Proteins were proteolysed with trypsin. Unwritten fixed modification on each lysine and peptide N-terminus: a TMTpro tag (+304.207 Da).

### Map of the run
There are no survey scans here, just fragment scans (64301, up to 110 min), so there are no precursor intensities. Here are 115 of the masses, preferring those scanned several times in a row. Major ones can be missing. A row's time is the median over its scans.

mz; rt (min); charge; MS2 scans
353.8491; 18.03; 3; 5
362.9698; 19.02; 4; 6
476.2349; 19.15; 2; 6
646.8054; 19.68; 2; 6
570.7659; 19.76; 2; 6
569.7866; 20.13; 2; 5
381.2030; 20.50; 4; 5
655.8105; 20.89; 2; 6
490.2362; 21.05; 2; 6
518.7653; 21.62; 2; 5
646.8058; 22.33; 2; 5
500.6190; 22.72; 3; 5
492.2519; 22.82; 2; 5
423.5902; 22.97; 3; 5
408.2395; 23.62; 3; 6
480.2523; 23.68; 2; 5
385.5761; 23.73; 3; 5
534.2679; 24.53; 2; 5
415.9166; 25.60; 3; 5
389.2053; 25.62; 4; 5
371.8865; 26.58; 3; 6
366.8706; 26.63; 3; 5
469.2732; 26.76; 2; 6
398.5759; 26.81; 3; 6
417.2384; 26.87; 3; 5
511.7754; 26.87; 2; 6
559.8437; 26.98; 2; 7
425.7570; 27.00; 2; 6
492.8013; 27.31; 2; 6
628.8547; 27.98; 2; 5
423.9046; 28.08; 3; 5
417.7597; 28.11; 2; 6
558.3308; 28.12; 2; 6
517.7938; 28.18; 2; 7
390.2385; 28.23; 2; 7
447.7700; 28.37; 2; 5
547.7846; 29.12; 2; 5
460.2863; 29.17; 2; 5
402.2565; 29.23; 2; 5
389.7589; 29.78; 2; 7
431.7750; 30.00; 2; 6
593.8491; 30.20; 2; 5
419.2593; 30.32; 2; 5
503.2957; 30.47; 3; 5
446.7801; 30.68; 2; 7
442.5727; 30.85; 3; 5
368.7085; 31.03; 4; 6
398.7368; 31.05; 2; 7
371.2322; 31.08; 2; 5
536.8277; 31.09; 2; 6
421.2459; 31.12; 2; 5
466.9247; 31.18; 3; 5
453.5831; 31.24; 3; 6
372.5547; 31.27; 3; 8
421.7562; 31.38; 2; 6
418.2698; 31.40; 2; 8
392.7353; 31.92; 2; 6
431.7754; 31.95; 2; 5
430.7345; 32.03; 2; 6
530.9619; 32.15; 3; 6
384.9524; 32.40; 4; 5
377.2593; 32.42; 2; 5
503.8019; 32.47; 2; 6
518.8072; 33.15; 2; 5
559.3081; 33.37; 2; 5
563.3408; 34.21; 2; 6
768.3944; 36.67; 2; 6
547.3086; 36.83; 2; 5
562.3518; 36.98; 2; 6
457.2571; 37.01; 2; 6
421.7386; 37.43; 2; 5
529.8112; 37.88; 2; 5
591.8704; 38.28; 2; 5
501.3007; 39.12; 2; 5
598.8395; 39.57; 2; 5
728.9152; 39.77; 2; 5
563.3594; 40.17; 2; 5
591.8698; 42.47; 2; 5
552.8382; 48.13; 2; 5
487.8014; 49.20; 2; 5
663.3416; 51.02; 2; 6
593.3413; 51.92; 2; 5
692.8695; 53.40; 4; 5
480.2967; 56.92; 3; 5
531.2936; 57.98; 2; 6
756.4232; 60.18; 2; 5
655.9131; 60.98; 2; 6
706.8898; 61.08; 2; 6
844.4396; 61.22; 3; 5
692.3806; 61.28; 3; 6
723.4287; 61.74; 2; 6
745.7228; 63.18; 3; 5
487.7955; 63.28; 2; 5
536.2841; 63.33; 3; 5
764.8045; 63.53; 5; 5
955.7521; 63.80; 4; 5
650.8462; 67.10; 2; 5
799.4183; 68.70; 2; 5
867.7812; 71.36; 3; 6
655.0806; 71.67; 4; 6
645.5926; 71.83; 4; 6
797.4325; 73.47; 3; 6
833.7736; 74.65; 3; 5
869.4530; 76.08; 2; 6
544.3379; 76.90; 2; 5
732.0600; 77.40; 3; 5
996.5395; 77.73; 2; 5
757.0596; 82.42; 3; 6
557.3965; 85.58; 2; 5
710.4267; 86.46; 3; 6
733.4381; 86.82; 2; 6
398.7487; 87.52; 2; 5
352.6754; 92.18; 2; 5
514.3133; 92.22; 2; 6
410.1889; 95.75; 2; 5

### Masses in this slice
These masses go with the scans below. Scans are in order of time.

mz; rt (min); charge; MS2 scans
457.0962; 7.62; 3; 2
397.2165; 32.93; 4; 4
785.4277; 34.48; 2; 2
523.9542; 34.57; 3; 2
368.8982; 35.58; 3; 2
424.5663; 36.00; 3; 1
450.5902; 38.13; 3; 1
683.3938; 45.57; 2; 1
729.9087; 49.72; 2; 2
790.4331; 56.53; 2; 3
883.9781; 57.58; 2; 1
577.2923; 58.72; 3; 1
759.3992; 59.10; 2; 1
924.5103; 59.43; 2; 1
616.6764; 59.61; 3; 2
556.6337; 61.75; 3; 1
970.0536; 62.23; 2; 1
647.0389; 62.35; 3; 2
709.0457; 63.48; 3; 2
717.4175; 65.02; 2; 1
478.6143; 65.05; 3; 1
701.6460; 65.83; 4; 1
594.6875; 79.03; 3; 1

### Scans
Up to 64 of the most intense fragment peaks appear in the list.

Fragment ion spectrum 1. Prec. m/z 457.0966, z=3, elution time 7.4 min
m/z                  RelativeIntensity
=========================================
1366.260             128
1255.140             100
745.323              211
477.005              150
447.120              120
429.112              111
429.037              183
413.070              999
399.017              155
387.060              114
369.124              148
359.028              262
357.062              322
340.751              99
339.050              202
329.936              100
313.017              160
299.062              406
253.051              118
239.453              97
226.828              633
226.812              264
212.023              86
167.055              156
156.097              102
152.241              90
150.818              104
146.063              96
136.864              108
Ion assignments: no ion series assigned
Suggested sequence: unknown

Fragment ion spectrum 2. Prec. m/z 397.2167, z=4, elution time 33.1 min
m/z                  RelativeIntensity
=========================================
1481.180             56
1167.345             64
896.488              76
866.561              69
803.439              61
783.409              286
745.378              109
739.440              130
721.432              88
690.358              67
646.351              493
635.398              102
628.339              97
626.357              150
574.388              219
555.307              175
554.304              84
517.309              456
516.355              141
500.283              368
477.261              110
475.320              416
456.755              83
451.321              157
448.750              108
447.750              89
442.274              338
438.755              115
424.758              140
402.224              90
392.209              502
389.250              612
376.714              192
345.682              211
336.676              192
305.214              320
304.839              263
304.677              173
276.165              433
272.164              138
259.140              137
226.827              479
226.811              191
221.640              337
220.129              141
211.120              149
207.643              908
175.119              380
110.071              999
Ion assignments: Imm-H = 110.071; y1 = 175.119; b1^2+ = 221.640; y2-17 = 259.140; b2^2+ = 272.164; y2 = 276.165; cleaved tag = 305.214; b3-18^2+ = 336.676; b3^2+ = 345.682; y3 = 389.250; y6^2+ = 392.209; b4^2+ = 402.224; b1 = 442.274; y7^2+ = 448.750; y4-17 = 500.283; y4 = 517.309; b3-64 = 626.357; y5-18 = 628.339; y5 = 646.351; b3 = 690.358; b4-64 = 739.440; y6 = 783.409; b4 = 803.439; y7 = 896.488
Suggested sequence: HTM(ox)IHEQITR (confidence 0.99)

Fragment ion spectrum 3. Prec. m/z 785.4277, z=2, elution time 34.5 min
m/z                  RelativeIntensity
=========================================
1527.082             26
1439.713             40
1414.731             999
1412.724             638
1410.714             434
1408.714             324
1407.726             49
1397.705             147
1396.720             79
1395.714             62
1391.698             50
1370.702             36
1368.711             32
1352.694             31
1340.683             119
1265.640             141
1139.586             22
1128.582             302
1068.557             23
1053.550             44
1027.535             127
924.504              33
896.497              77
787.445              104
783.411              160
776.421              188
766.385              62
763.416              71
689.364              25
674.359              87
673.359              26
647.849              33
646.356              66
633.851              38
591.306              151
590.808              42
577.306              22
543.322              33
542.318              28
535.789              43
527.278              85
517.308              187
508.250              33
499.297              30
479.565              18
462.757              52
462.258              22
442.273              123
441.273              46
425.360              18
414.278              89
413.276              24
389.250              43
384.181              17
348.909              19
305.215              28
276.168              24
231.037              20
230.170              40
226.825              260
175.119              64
Relative to scan 2, this peptide measures about 16.00 Da lighter. Shared peaks include scan 2's b1, y1, y2, y3, y4, y5, y6 and y7. Shifted by that mass: scan 2's b3 to 674.359, b4 to 787.445.
Ion assignments: y1 = 175.119; y2 = 276.168; cleaved tag = 305.215; y3 = 389.250; a1 = 414.278; b1 = 442.273; b5^2+ = 462.757; y4-18 = 499.297; int IHEQ = 508.250; y4 = 517.308; b6^2+ = 527.278; b2 = 543.322; b7^2+ = 591.306; y5 = 646.356; b8^2+ = 647.849; b3 = 674.359; b9-18^2+ = 689.364; y6-17 = 766.385; precursor-18^2+ = 776.421; y6 = 783.411; b4 = 787.445; y7 = 896.497; b5 = 924.504; y8 = 1027.535; b6 = 1053.550; y9 = 1128.582
Suggested sequence: HTMIHEQITR (confidence 0.99)

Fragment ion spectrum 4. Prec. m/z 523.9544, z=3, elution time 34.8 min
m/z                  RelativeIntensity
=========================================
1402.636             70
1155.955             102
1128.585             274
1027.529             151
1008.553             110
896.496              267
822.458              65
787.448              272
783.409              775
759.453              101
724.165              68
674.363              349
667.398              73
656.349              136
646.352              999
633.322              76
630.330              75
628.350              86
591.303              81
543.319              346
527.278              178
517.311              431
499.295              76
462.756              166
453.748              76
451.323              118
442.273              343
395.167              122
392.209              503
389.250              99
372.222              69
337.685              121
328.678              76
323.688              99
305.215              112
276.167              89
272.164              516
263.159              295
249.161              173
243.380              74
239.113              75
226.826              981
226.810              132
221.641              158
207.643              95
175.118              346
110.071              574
The same neutral mass as scan 3, in a different charge state and at about the same time. Recurring here: that scan's y2, y3, y4, y5, y6, y7, y8 and y9.
Ion assignments: Imm-H = 110.071; y1 = 175.118; b1^2+ = 221.641; b2-18^2+ = 263.159; b2^2+ = 272.164; y2 = 276.167; cleaved tag = 305.215; b3-18^2+ = 328.678; b3^2+ = 337.685; y3-17 = 372.222; y3 = 389.250; y6^2+ = 392.209; int HEQ = 395.167; b1 = 442.273; b5-18^2+ = 453.748; b5^2+ = 462.756; y4-18 = 499.295; y4 = 517.311; b6^2+ = 527.278; b2 = 543.319; b7^2+ = 591.303; y5 = 646.352; b3-18 = 656.349; b3 = 674.363; a4 = 759.453; y6 = 783.409; b4 = 787.448; y7 = 896.496; y8 = 1027.529; y9 = 1128.585
Suggested sequence: HTMIHEQITR (confidence 0.99)

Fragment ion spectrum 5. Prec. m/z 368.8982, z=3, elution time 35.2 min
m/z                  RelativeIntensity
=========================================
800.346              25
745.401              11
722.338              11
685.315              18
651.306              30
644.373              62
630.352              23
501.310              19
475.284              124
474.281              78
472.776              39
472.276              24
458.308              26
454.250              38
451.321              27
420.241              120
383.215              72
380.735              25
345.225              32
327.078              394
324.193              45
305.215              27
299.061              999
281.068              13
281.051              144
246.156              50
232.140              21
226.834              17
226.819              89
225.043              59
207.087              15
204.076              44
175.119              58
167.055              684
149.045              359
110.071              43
Ion assignments: y1 = 175.119; y2 = 232.140; cleaved tag = 305.215; b3^2+ = 324.193; y3 = 345.225; b4^2+ = 380.735; y4 = 458.308; b2-17 = 501.310; b3-17 = 630.352; y6 = 644.373
Suggested sequence: RGELIGR (confidence 0.90)

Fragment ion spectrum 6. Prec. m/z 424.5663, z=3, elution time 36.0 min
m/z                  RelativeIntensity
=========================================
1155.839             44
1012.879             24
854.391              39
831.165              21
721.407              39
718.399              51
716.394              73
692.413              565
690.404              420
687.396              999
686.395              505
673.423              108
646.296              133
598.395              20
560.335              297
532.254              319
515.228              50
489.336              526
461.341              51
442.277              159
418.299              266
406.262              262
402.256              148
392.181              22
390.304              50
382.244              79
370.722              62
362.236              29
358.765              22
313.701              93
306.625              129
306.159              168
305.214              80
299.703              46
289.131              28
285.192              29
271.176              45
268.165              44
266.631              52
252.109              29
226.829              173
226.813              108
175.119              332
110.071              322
Ion assignments: Imm-H = 110.071; y1 = 175.119; y4^2+ = 266.631; y2-17 = 289.131; cleaved tag = 305.214; y2 = 306.159; b3^2+ = 313.701; b4^2+ = 370.722; a1 = 390.304; y6^2+ = 392.181; b1 = 418.299; a2 = 461.341; b2 = 489.336; y4-17 = 515.228; y4 = 532.254; a3 = 598.395; y5 = 646.296; y7 = 854.391
Suggested sequence: LAHNPEMR (confidence 0.99)

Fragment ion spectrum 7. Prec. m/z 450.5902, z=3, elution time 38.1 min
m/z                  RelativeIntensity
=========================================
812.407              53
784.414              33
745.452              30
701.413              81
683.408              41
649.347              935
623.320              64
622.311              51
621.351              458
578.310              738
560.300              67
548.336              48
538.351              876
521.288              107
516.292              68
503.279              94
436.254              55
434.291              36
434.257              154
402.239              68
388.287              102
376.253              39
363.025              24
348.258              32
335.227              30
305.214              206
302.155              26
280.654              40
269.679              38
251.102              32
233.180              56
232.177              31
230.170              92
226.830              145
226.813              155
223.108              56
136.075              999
Ion assignments: Imm-Y = 136.075; int YS-28 = 223.108; int YS = 251.102; y2^2+ = 269.679; cleaved tag = 305.214; b1 = 434.257; y1-17 = 434.291; b2-18 = 503.279; b2 = 521.288; y2 = 538.351; b3-18 = 560.300; b3 = 578.310; a4 = 621.351; b4 = 649.347; y3-18 = 683.408; y3 = 701.413; a5 = 784.414; b5 = 812.407
Suggested sequence: ESGAYSK (confidence 0.95)

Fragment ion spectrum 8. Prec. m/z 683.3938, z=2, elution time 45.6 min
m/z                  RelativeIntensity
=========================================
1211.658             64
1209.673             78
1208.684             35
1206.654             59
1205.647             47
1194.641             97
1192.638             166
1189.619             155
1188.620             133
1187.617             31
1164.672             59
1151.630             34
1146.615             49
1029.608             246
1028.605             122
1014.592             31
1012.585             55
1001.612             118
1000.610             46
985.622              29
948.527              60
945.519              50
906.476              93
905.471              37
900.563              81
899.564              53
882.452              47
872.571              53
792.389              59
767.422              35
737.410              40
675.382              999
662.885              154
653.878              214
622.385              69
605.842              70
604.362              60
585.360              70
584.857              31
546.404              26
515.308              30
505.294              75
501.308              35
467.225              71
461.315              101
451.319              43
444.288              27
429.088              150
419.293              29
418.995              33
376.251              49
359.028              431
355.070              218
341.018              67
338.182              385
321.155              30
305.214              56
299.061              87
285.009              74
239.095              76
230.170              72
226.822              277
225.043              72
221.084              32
Ion assignments: cleaved tag = 305.214; y2-17 = 321.155; y2 = 338.182; b1 = 461.315; y3 = 467.225; a2 = 546.404; y6 = 792.389; b5 = 899.564; y7 = 905.471; a6 = 1000.610; b6 = 1028.605
Suggested sequence: RIPVEEYR (confidence 0.90)

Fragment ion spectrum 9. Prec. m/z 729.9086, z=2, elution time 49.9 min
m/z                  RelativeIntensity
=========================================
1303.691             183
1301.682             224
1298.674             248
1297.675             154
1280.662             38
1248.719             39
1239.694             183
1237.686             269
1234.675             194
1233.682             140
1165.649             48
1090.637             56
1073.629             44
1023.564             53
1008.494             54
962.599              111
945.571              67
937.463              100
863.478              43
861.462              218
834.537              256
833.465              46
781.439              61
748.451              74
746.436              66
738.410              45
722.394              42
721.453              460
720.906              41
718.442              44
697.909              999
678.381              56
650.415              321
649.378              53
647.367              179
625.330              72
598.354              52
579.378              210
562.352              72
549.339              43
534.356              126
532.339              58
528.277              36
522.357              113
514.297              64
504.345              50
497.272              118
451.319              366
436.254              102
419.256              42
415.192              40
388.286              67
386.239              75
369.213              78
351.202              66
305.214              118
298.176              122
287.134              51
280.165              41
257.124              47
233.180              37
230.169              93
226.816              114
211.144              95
Ion assignments: cleaved tag = 305.214; b1 = 436.254; y1 = 451.319; y2-18 = 504.345; y2 = 522.357; b2 = 549.339; b3 = 678.381; precursor-18^2+ = 720.906; y5 = 781.439; b6 = 937.463; b7 = 1008.494; y7 = 1023.564
Suggested sequence: MIESGDAK (confidence 0.90)

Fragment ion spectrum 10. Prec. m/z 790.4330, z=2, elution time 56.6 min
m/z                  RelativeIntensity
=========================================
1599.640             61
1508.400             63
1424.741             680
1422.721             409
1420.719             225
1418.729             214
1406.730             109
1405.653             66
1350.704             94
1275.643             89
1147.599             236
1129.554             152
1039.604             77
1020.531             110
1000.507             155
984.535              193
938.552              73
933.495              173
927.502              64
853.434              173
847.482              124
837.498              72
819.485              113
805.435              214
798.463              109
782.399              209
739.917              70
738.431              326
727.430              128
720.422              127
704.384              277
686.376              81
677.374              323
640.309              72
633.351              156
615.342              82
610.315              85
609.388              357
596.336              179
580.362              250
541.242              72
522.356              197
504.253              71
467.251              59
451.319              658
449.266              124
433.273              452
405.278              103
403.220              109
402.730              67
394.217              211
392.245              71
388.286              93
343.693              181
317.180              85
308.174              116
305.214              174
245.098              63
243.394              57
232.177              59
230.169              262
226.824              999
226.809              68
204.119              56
Ion assignments: cleaved tag = 305.214; a1 = 405.278; b1 = 433.273; y1 = 451.319; y2 = 580.362; b2 = 596.336; y3 = 727.430; b4 = 782.399; y4 = 798.463; b5 = 853.434; y5 = 927.502; y6 = 984.535; b6 = 1000.507; b7 = 1129.554; y7 = 1147.599
Suggested sequence: QYGEAFEK (confidence 0.99)

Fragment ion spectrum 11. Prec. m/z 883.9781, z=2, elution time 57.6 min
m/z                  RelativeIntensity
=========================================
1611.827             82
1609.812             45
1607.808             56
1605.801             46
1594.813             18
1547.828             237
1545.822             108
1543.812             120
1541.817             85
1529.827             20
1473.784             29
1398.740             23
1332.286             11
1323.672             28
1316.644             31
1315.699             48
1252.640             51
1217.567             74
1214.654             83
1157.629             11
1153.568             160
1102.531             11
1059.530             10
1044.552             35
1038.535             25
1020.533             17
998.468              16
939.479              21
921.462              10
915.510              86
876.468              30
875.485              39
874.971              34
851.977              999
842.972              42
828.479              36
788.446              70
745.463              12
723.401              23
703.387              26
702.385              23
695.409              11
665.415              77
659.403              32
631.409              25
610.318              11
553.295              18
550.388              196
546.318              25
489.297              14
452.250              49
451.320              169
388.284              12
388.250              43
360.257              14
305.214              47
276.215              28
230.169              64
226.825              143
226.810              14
Ion assignments: cleaved tag = 305.214; y1 = 451.320; b1 = 452.250; b2-64 = 489.297; b3-64 = 546.318; y2 = 550.388; b2 = 553.295; b3 = 610.318; b4-64 = 659.403; y3 = 665.415; a4 = 695.409; b4 = 723.401; b5-64 = 788.446; y4 = 828.479; precursor-64^2+ = 851.977; precursor-18^2+ = 874.971; y5 = 915.510; b6-18 = 921.462; b6 = 939.479; b7-64 = 1038.535; y6 = 1044.552; b7 = 1102.531; b8-64 = 1153.568; y7 = 1157.629; y8 = 1214.654; b8 = 1217.567; b9-64 = 1252.640; y9 = 1315.699; b9 = 1316.644
Suggested sequence: M(ox)TGLESYDVK (confidence 0.99)

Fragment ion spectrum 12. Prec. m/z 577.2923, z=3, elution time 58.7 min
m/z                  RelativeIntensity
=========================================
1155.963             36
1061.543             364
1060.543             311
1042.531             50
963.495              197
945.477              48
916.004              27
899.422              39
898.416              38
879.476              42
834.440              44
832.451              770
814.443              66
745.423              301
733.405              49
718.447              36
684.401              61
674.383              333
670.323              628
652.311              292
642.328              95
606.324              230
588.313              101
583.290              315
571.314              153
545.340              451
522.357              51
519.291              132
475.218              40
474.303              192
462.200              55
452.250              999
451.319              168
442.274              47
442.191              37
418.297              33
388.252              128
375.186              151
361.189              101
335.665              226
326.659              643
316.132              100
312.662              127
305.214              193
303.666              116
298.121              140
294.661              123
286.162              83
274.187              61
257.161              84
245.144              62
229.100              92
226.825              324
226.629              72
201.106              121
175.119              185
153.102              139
Ion assignments: y1 = 175.119; int PM-28 = 201.106; int PM = 229.100; y2-17 = 257.161; y2 = 274.187; int MSP-18 = 298.121; cleaved tag = 305.214; int MSP = 316.132; b1 = 452.250; y4 = 474.303; b2-64 = 519.291; y5 = 545.340; b2 = 583.290; b3-64 = 606.324; a3 = 642.328; b3-18 = 652.311; b3 = 670.323; y6 = 674.383; y7 = 745.423; y8-18 = 814.443; y8 = 832.451; b5 = 898.416; b5 isotope = 899.422; y9-18 = 945.477; y9 = 963.495; y10-18 = 1042.531; y10 = 1060.543; y10 isotope = 1061.543
Suggested sequence: M(ox)MSPMSAEATVVR (confidence 0.99)

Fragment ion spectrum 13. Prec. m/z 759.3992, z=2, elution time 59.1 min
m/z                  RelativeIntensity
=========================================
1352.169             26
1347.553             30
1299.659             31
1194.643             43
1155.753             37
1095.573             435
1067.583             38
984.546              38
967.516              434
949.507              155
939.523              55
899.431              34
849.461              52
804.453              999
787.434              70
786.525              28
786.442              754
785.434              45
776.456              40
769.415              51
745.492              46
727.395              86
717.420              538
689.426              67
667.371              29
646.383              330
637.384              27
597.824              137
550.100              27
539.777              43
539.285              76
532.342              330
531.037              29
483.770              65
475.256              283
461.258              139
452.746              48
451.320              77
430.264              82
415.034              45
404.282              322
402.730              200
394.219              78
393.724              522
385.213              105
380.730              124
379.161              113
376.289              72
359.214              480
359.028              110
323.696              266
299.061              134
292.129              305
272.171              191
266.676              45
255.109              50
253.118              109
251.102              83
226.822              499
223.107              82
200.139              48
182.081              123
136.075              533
Ion assignments: Imm-Y = 136.075; y1 = 182.081; int SY-28 = 223.107; int SY = 251.102; y2 = 253.118; int YQ = 292.129; a1 = 376.289; int SYQ = 379.161; b1 = 404.282; b2 = 532.342; b3 = 646.383; a4 = 689.426; b4 = 717.420; a5 = 776.456; b5-18 = 786.442; b5-17 = 787.434; b5 = 804.453; a6 = 939.523; b6-18 = 949.507; b6 = 967.516; a7 = 1067.583; b7 = 1095.573; b8 = 1194.643
Suggested sequence: VQNASYQVAAY (confidence 0.99)

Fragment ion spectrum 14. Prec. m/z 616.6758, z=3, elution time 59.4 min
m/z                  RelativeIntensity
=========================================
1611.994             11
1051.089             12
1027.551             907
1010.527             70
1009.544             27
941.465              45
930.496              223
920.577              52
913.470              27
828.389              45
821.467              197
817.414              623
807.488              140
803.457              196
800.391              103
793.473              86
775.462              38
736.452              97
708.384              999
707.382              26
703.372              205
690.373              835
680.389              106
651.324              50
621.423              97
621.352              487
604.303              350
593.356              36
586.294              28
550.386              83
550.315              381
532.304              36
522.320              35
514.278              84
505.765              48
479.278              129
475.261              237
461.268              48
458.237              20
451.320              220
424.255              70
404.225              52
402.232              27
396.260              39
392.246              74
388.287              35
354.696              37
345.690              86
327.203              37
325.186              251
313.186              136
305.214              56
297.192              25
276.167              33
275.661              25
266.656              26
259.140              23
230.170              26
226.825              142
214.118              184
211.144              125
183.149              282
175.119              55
Ion assignments: y1 = 175.119; int IP-28 = 183.149; int IP = 211.144; int NV = 214.118; y2-17 = 259.140; y2 = 276.167; cleaved tag = 305.214; int PLN = 325.186; int LNV = 327.203; b1 = 392.246; y3 = 404.225; int PLNV = 424.255; y4-17 = 458.237; b2-18 = 461.268; y4 = 475.261; b2 = 479.278; y9-17^2+ = 505.765; y9^2+ = 514.278; a3 = 522.320; b3-18 = 532.304; b3 = 550.315; y5-18 = 586.294; a4 = 593.356; y5 = 604.303; b4 = 621.352; a5 = 680.389; b5-18 = 690.373; y6 = 703.372; b5 = 708.384; a6 = 793.473; y7-17 = 800.391; b6-18 = 803.457; y7 = 817.414; b6 = 821.467; y8-17 = 913.470; y8 = 930.496; y9-18 = 1009.544; y9-17 = 1010.527; y9 = 1027.551
Suggested sequence: SSAASIPLNVEAQTR (confidence 0.99)

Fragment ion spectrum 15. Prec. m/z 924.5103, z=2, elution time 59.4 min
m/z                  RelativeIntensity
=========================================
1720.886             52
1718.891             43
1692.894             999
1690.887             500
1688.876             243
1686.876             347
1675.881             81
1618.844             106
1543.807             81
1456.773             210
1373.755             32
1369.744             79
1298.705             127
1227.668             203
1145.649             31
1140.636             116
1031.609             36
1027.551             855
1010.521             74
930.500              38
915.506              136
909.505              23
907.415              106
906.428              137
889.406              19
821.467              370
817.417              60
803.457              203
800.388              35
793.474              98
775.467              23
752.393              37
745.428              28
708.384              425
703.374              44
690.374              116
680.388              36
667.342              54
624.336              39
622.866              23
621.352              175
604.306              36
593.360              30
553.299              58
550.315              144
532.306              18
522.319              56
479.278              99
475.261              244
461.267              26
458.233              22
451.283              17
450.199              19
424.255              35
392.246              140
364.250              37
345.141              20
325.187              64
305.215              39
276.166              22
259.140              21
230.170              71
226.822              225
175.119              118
The same neutral mass as scan 14, in a different charge state and at about the same time. The peaks in common include that scan's y1, y2, y4, y5, y6, y7, y8 and y9.
Ion assignments: y1 = 175.119; y2-17 = 259.140; y2 = 276.166; cleaved tag = 305.215; int PLN = 325.187; a1 = 364.250; b1 = 392.246; int PLNV = 424.255; a2 = 451.283; y4-17 = 458.233; b2-18 = 461.267; y4 = 475.261; b2 = 479.278; a3 = 522.319; b3-18 = 532.306; b3 = 550.315; int PLNVE = 553.299; a4 = 593.360; y5 = 604.306; b4 = 621.352; int PLNVEA = 624.336; a5 = 680.388; b5-18 = 690.374; y6 = 703.374; b5 = 708.384; a6 = 793.474; y7-17 = 800.388; b6-18 = 803.457; y7 = 817.417; b6 = 821.467; precursor-18^2+ = 915.506; y8 = 930.500; y9-17 = 1010.521; y9 = 1027.551; b8 = 1031.609; y10 = 1140.636; b9 = 1145.649; y11 = 1227.668; y12 = 1298.705; y13 = 1369.744; b11 = 1373.755; y14 = 1456.773
Suggested sequence: SSAASIPLNVEAQTR (confidence 0.99)

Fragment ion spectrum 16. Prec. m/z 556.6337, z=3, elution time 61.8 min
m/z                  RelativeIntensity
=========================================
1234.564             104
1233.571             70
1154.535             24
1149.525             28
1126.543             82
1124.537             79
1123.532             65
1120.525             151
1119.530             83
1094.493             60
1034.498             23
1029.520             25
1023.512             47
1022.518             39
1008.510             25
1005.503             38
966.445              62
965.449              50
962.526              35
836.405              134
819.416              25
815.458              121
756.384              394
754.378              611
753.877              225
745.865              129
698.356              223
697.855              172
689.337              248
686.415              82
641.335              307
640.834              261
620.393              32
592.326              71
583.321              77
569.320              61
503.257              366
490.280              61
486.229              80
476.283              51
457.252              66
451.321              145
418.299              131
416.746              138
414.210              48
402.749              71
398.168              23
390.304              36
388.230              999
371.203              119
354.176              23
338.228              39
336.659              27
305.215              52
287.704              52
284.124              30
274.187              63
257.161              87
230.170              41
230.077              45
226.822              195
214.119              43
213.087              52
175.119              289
Ion assignments: y1 = 175.119; int NV = 214.119; int N(deam)N = 230.077; y2-17 = 257.161; y2 = 274.187; b2^2+ = 287.704; cleaved tag = 305.215; y5-17^2+ = 336.659; y3-17 = 371.203; y3 = 388.230; a1 = 390.304; b4^2+ = 416.746; b1 = 418.299; y4-17 = 486.229; b5^2+ = 490.280; y4 = 503.257; b6^2+ = 583.321; b7^2+ = 640.834; b7^2+ isotope = 641.335; b3-17 = 686.415; y5 = 689.337; b8^2+ = 697.855; b8^2+ isotope = 698.356; b4-17 = 815.458; y6 = 836.405; b5-17 = 962.526; y7 = 965.449; y7 isotope = 966.445; y8 = 1094.493; y9-17 = 1233.571; y9-17 isotope = 1234.564
Suggested sequence: IREEFWN(deam)NVR (confidence 0.99)

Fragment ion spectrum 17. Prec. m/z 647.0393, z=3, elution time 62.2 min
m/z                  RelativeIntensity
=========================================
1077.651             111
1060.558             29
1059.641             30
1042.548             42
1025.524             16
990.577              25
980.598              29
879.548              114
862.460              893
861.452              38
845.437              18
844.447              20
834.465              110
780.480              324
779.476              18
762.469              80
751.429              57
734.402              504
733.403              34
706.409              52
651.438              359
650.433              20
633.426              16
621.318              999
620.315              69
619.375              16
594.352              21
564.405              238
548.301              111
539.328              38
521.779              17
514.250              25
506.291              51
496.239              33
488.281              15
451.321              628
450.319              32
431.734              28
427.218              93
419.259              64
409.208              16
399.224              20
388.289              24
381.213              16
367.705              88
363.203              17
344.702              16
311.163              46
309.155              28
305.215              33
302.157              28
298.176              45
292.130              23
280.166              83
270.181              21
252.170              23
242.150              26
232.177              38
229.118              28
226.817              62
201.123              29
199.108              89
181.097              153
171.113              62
Ion assignments: int PT-28 = 171.113; int PT-18 = 181.097; int PT = 199.108; int TV = 201.123; int DI = 229.118; int IQ = 242.150; int PTV-18 = 280.166; int PTV = 298.176; cleaved tag = 305.215; b1 = 419.259; int PTVE = 427.218; y1 = 451.321; b2-18 = 488.281; b2 = 506.291; int PTVES = 514.250; y7^2+ = 539.328; y2 = 564.405; y8-18^2+ = 594.352; b3 = 621.318; y3-18 = 633.426; y3 = 651.438; a4 = 706.409; b4 = 734.402; y4-18 = 762.469; y4 = 780.480; a5 = 834.465; b5-18 = 844.447; b5-17 = 845.437; b5 = 862.460; y5 = 879.548; y6 = 980.598; b7-18 = 1042.548; y7-18 = 1059.641; b7 = 1060.558; y7 = 1077.651
Suggested sequence: NSDIQPTVESLK (confidence 0.99)

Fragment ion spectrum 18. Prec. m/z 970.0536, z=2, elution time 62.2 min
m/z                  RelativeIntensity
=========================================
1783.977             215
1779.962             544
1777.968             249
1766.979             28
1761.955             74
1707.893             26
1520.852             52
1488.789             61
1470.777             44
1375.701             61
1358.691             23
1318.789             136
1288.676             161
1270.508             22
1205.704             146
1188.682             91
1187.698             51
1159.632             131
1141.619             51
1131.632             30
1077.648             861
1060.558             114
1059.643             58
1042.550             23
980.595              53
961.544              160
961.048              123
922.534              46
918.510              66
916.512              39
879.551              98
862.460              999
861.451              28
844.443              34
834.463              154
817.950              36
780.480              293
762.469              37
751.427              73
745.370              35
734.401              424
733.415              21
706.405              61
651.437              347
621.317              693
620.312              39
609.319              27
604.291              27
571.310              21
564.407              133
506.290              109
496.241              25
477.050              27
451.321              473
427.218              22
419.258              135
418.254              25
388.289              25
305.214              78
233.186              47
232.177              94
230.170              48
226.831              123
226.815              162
Same neutral mass as scan 17, at another charge and at about the same time. Shared peaks include that scan's b7, y1, y2, y3, y4, y5, y6 and y7.
Ion assignments: cleaved tag = 305.214; b1 = 419.258; int PTVE = 427.218; y1 = 451.321; b2 = 506.290; y2 = 564.407; b3-17 = 604.291; b3 = 621.317; y3 = 651.437; a4 = 706.405; b4 = 734.401; y4-18 = 762.469; y4 = 780.480; a5 = 834.463; b5-18 = 844.443; b5 = 862.460; y5 = 879.551; precursor-18^2+ = 961.048; precursor-17^2+ = 961.544; y6 = 980.595; b7-18 = 1042.550; y7-18 = 1059.643; b7 = 1060.558; y7 = 1077.648; a8 = 1131.632; b8-18 = 1141.619; b8 = 1159.632; y8-18 = 1187.698; y8-17 = 1188.682; y8 = 1205.704; b9 = 1288.676; y9 = 1318.789; b10 = 1375.701; b11-18 = 1470.777; b11 = 1488.789; y11 = 1520.852
Suggested sequence: NSDIQPTVESLK (confidence 0.99)

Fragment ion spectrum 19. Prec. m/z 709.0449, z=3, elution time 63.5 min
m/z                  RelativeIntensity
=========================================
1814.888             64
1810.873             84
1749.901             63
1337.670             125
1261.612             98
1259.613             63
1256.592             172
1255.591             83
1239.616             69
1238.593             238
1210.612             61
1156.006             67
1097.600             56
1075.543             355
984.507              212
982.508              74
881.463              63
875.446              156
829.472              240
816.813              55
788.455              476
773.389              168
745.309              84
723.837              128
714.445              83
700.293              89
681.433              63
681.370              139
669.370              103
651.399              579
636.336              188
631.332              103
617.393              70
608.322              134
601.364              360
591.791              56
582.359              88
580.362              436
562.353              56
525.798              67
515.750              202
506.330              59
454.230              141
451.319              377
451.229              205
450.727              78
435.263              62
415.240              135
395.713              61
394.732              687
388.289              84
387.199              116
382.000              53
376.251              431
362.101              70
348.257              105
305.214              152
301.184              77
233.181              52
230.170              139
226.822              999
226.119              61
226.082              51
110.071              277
Ion assignments: Imm-H = 110.071; int PQ = 226.119; cleaved tag = 305.214; a1 = 348.257; int DMD = 362.101; b1 = 376.251; y4^2+ = 394.732; y5-18^2+ = 435.263; y1 = 451.319; int PQID = 454.230; y6^2+ = 525.798; y2-18 = 562.353; y2 = 580.362; b3 = 601.364; y3 = 651.399; int PQIDMD = 700.293; b4 = 714.445; b11^2+ = 773.389; y4 = 788.455; b5 = 829.472; y12^2+ = 875.446; b7 = 1075.543; a8 = 1210.612; b8 = 1238.593; b9 = 1337.670
Suggested sequence: APQIDMDYVHAEK (confidence 0.99)

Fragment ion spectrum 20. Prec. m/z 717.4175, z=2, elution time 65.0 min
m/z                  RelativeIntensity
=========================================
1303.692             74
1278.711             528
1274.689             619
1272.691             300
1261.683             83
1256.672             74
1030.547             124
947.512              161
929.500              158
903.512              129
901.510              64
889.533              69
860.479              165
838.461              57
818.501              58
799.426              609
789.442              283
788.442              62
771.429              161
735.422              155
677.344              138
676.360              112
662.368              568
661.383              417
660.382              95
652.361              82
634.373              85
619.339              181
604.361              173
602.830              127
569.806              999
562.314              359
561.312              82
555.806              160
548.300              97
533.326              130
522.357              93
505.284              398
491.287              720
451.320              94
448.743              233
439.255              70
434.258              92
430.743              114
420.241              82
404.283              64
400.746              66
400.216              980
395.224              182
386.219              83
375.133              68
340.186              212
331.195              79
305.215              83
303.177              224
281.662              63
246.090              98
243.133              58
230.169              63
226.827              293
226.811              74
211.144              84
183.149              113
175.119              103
Ion assignments: y1 = 175.119; y2 = 303.177; cleaved tag = 305.215; b1 = 404.283; b2 = 533.326; b3 = 604.361; b5 = 818.501; b6 = 889.533; y8 = 901.510; y9 = 1030.547
Suggested sequence: VEAITAIEQR (confidence 0.90)

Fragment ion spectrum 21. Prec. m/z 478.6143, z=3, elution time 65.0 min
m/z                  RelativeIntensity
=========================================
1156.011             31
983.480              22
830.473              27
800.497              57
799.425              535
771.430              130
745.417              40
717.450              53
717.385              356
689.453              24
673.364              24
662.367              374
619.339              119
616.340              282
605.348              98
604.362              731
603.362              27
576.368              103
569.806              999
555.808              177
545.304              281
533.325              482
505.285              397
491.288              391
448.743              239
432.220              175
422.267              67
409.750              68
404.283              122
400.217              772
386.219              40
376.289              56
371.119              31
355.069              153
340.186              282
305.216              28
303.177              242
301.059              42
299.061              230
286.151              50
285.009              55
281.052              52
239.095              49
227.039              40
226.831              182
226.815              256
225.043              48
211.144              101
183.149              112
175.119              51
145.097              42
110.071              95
Same neutral mass as scan 20, in a different charge state and at about the same time. The peaks in common include scan 20's b1, b2, b3, y1 and y2.
Ion assignments: y1 = 175.119; y2-17 = 286.151; y2 = 303.177; cleaved tag = 305.216; a1 = 376.289; b1 = 404.283; y3 = 432.220; b2 = 533.325; y4 = 545.304; a3 = 576.368; b3 = 604.362; y5 = 616.340; a4 = 689.453; y6 = 717.385; b4 = 717.450; y7 = 830.473
Suggested sequence: VEAITAIEQR (confidence 0.99)

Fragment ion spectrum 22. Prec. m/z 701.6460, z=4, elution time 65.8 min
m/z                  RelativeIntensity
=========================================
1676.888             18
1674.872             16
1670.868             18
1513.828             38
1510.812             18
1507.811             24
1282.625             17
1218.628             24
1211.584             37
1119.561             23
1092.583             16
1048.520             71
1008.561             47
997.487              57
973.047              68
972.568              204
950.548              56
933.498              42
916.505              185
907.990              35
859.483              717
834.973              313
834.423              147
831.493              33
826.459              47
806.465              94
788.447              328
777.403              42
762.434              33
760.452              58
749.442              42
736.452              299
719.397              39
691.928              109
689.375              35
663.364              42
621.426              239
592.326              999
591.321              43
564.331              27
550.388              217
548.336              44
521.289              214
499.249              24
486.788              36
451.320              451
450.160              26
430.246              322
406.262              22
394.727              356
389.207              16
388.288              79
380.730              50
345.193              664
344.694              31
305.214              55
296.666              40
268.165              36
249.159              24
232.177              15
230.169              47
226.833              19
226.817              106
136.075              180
Ion assignments: Imm-Y = 136.075; int APV = 268.165; cleaved tag = 305.214; b1 = 406.262; int YGND = 450.160; y1 = 451.320; b2 = 521.289; int DK = 548.336; y2 = 550.388; a3 = 564.331; b3 = 592.326; y3 = 621.426; int DKD = 663.364; b4 = 689.375; y7^2+ = 691.928; int GNDK = 719.397; y4 = 736.452; y8^2+ = 749.442; a5 = 760.452; int DKDV = 762.434; int NDKD = 777.403; b5 = 788.447; y9^2+ = 806.465; y10-17^2+ = 826.459; a6 = 831.493; y10^2+ = 834.973; b6 = 859.483; y11-17^2+ = 907.990; y11^2+ = 916.505; y6 = 950.548; b7 = 972.568; y12^2+ = 973.047; y13^2+ = 1008.561
Suggested sequence: TDAPVALYGNDKDVDAVK (confidence 0.99)

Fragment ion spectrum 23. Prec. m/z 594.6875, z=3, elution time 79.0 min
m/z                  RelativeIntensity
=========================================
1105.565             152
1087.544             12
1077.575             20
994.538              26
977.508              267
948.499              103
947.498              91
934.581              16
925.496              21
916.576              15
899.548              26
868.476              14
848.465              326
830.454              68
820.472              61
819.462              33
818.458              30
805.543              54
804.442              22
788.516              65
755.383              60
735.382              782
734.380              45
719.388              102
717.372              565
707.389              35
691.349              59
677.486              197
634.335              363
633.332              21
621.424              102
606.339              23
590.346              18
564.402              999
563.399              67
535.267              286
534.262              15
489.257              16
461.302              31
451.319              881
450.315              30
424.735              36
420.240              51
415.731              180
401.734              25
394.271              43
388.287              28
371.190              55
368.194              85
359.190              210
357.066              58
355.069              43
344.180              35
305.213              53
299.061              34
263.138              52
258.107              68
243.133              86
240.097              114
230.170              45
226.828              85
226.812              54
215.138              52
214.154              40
Ion assignments: int TL = 215.138; int EQ-18 = 240.097; int LE = 243.133; int EQ = 258.107; cleaved tag = 305.213; int TLE = 344.180; int LEQ = 371.190; b1 = 420.240; y1 = 451.319; b2 = 535.267; y2 = 564.402; a3 = 606.339; b3 = 634.335; y3 = 677.486; a4 = 707.389; b4-18 = 717.372; b4 = 735.382; y4-17 = 788.516; y4 = 805.543; a5 = 820.472; b5-18 = 830.454; b5 = 848.465; y5-18 = 916.576; y5 = 934.581; b6 = 977.508; a7 = 1077.575; b7 = 1105.565
Suggested sequence: DDVTLEQIIK (confidence 0.99)
Further peaks fit a co-eluting peptide: VGEEVEIVGIK [z=3] - b2 = 461.302; b3 = 590.346; y3 = 621.424; b4 = 719.388; b5 = 818.458; b6 = 947.498

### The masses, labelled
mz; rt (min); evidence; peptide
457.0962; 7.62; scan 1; unassigned
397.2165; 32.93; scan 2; HTM(ox)IHEQITR
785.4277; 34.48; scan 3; HTMIHEQITR
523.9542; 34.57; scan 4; HTMIHEQITR
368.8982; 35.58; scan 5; RGELIGR
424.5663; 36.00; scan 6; LAHNPEMR
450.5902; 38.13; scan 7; ESGAYSK
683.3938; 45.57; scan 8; RIPVEEYR
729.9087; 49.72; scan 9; MIESGDAK
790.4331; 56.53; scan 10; QYGEAFEK
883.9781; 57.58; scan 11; M(ox)TGLESYDVK
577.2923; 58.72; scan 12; M(ox)MSPMSAEATVVR
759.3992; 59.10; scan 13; VQNASYQVAAY
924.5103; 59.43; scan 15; SSAASIPLNVEAQTR
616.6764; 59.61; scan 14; SSAASIPLNVEAQTR
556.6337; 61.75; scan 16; IREEFWN(deam)NVR
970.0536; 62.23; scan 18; NSDIQPTVESLK
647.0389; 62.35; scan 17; NSDIQPTVESLK
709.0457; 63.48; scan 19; APQIDMDYVHAEK
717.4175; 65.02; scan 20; VEAITAIEQR
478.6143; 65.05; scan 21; VEAITAIEQR
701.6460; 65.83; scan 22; TDAPVALYGNDKDVDAVK
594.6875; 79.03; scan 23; DDVTLEQIIK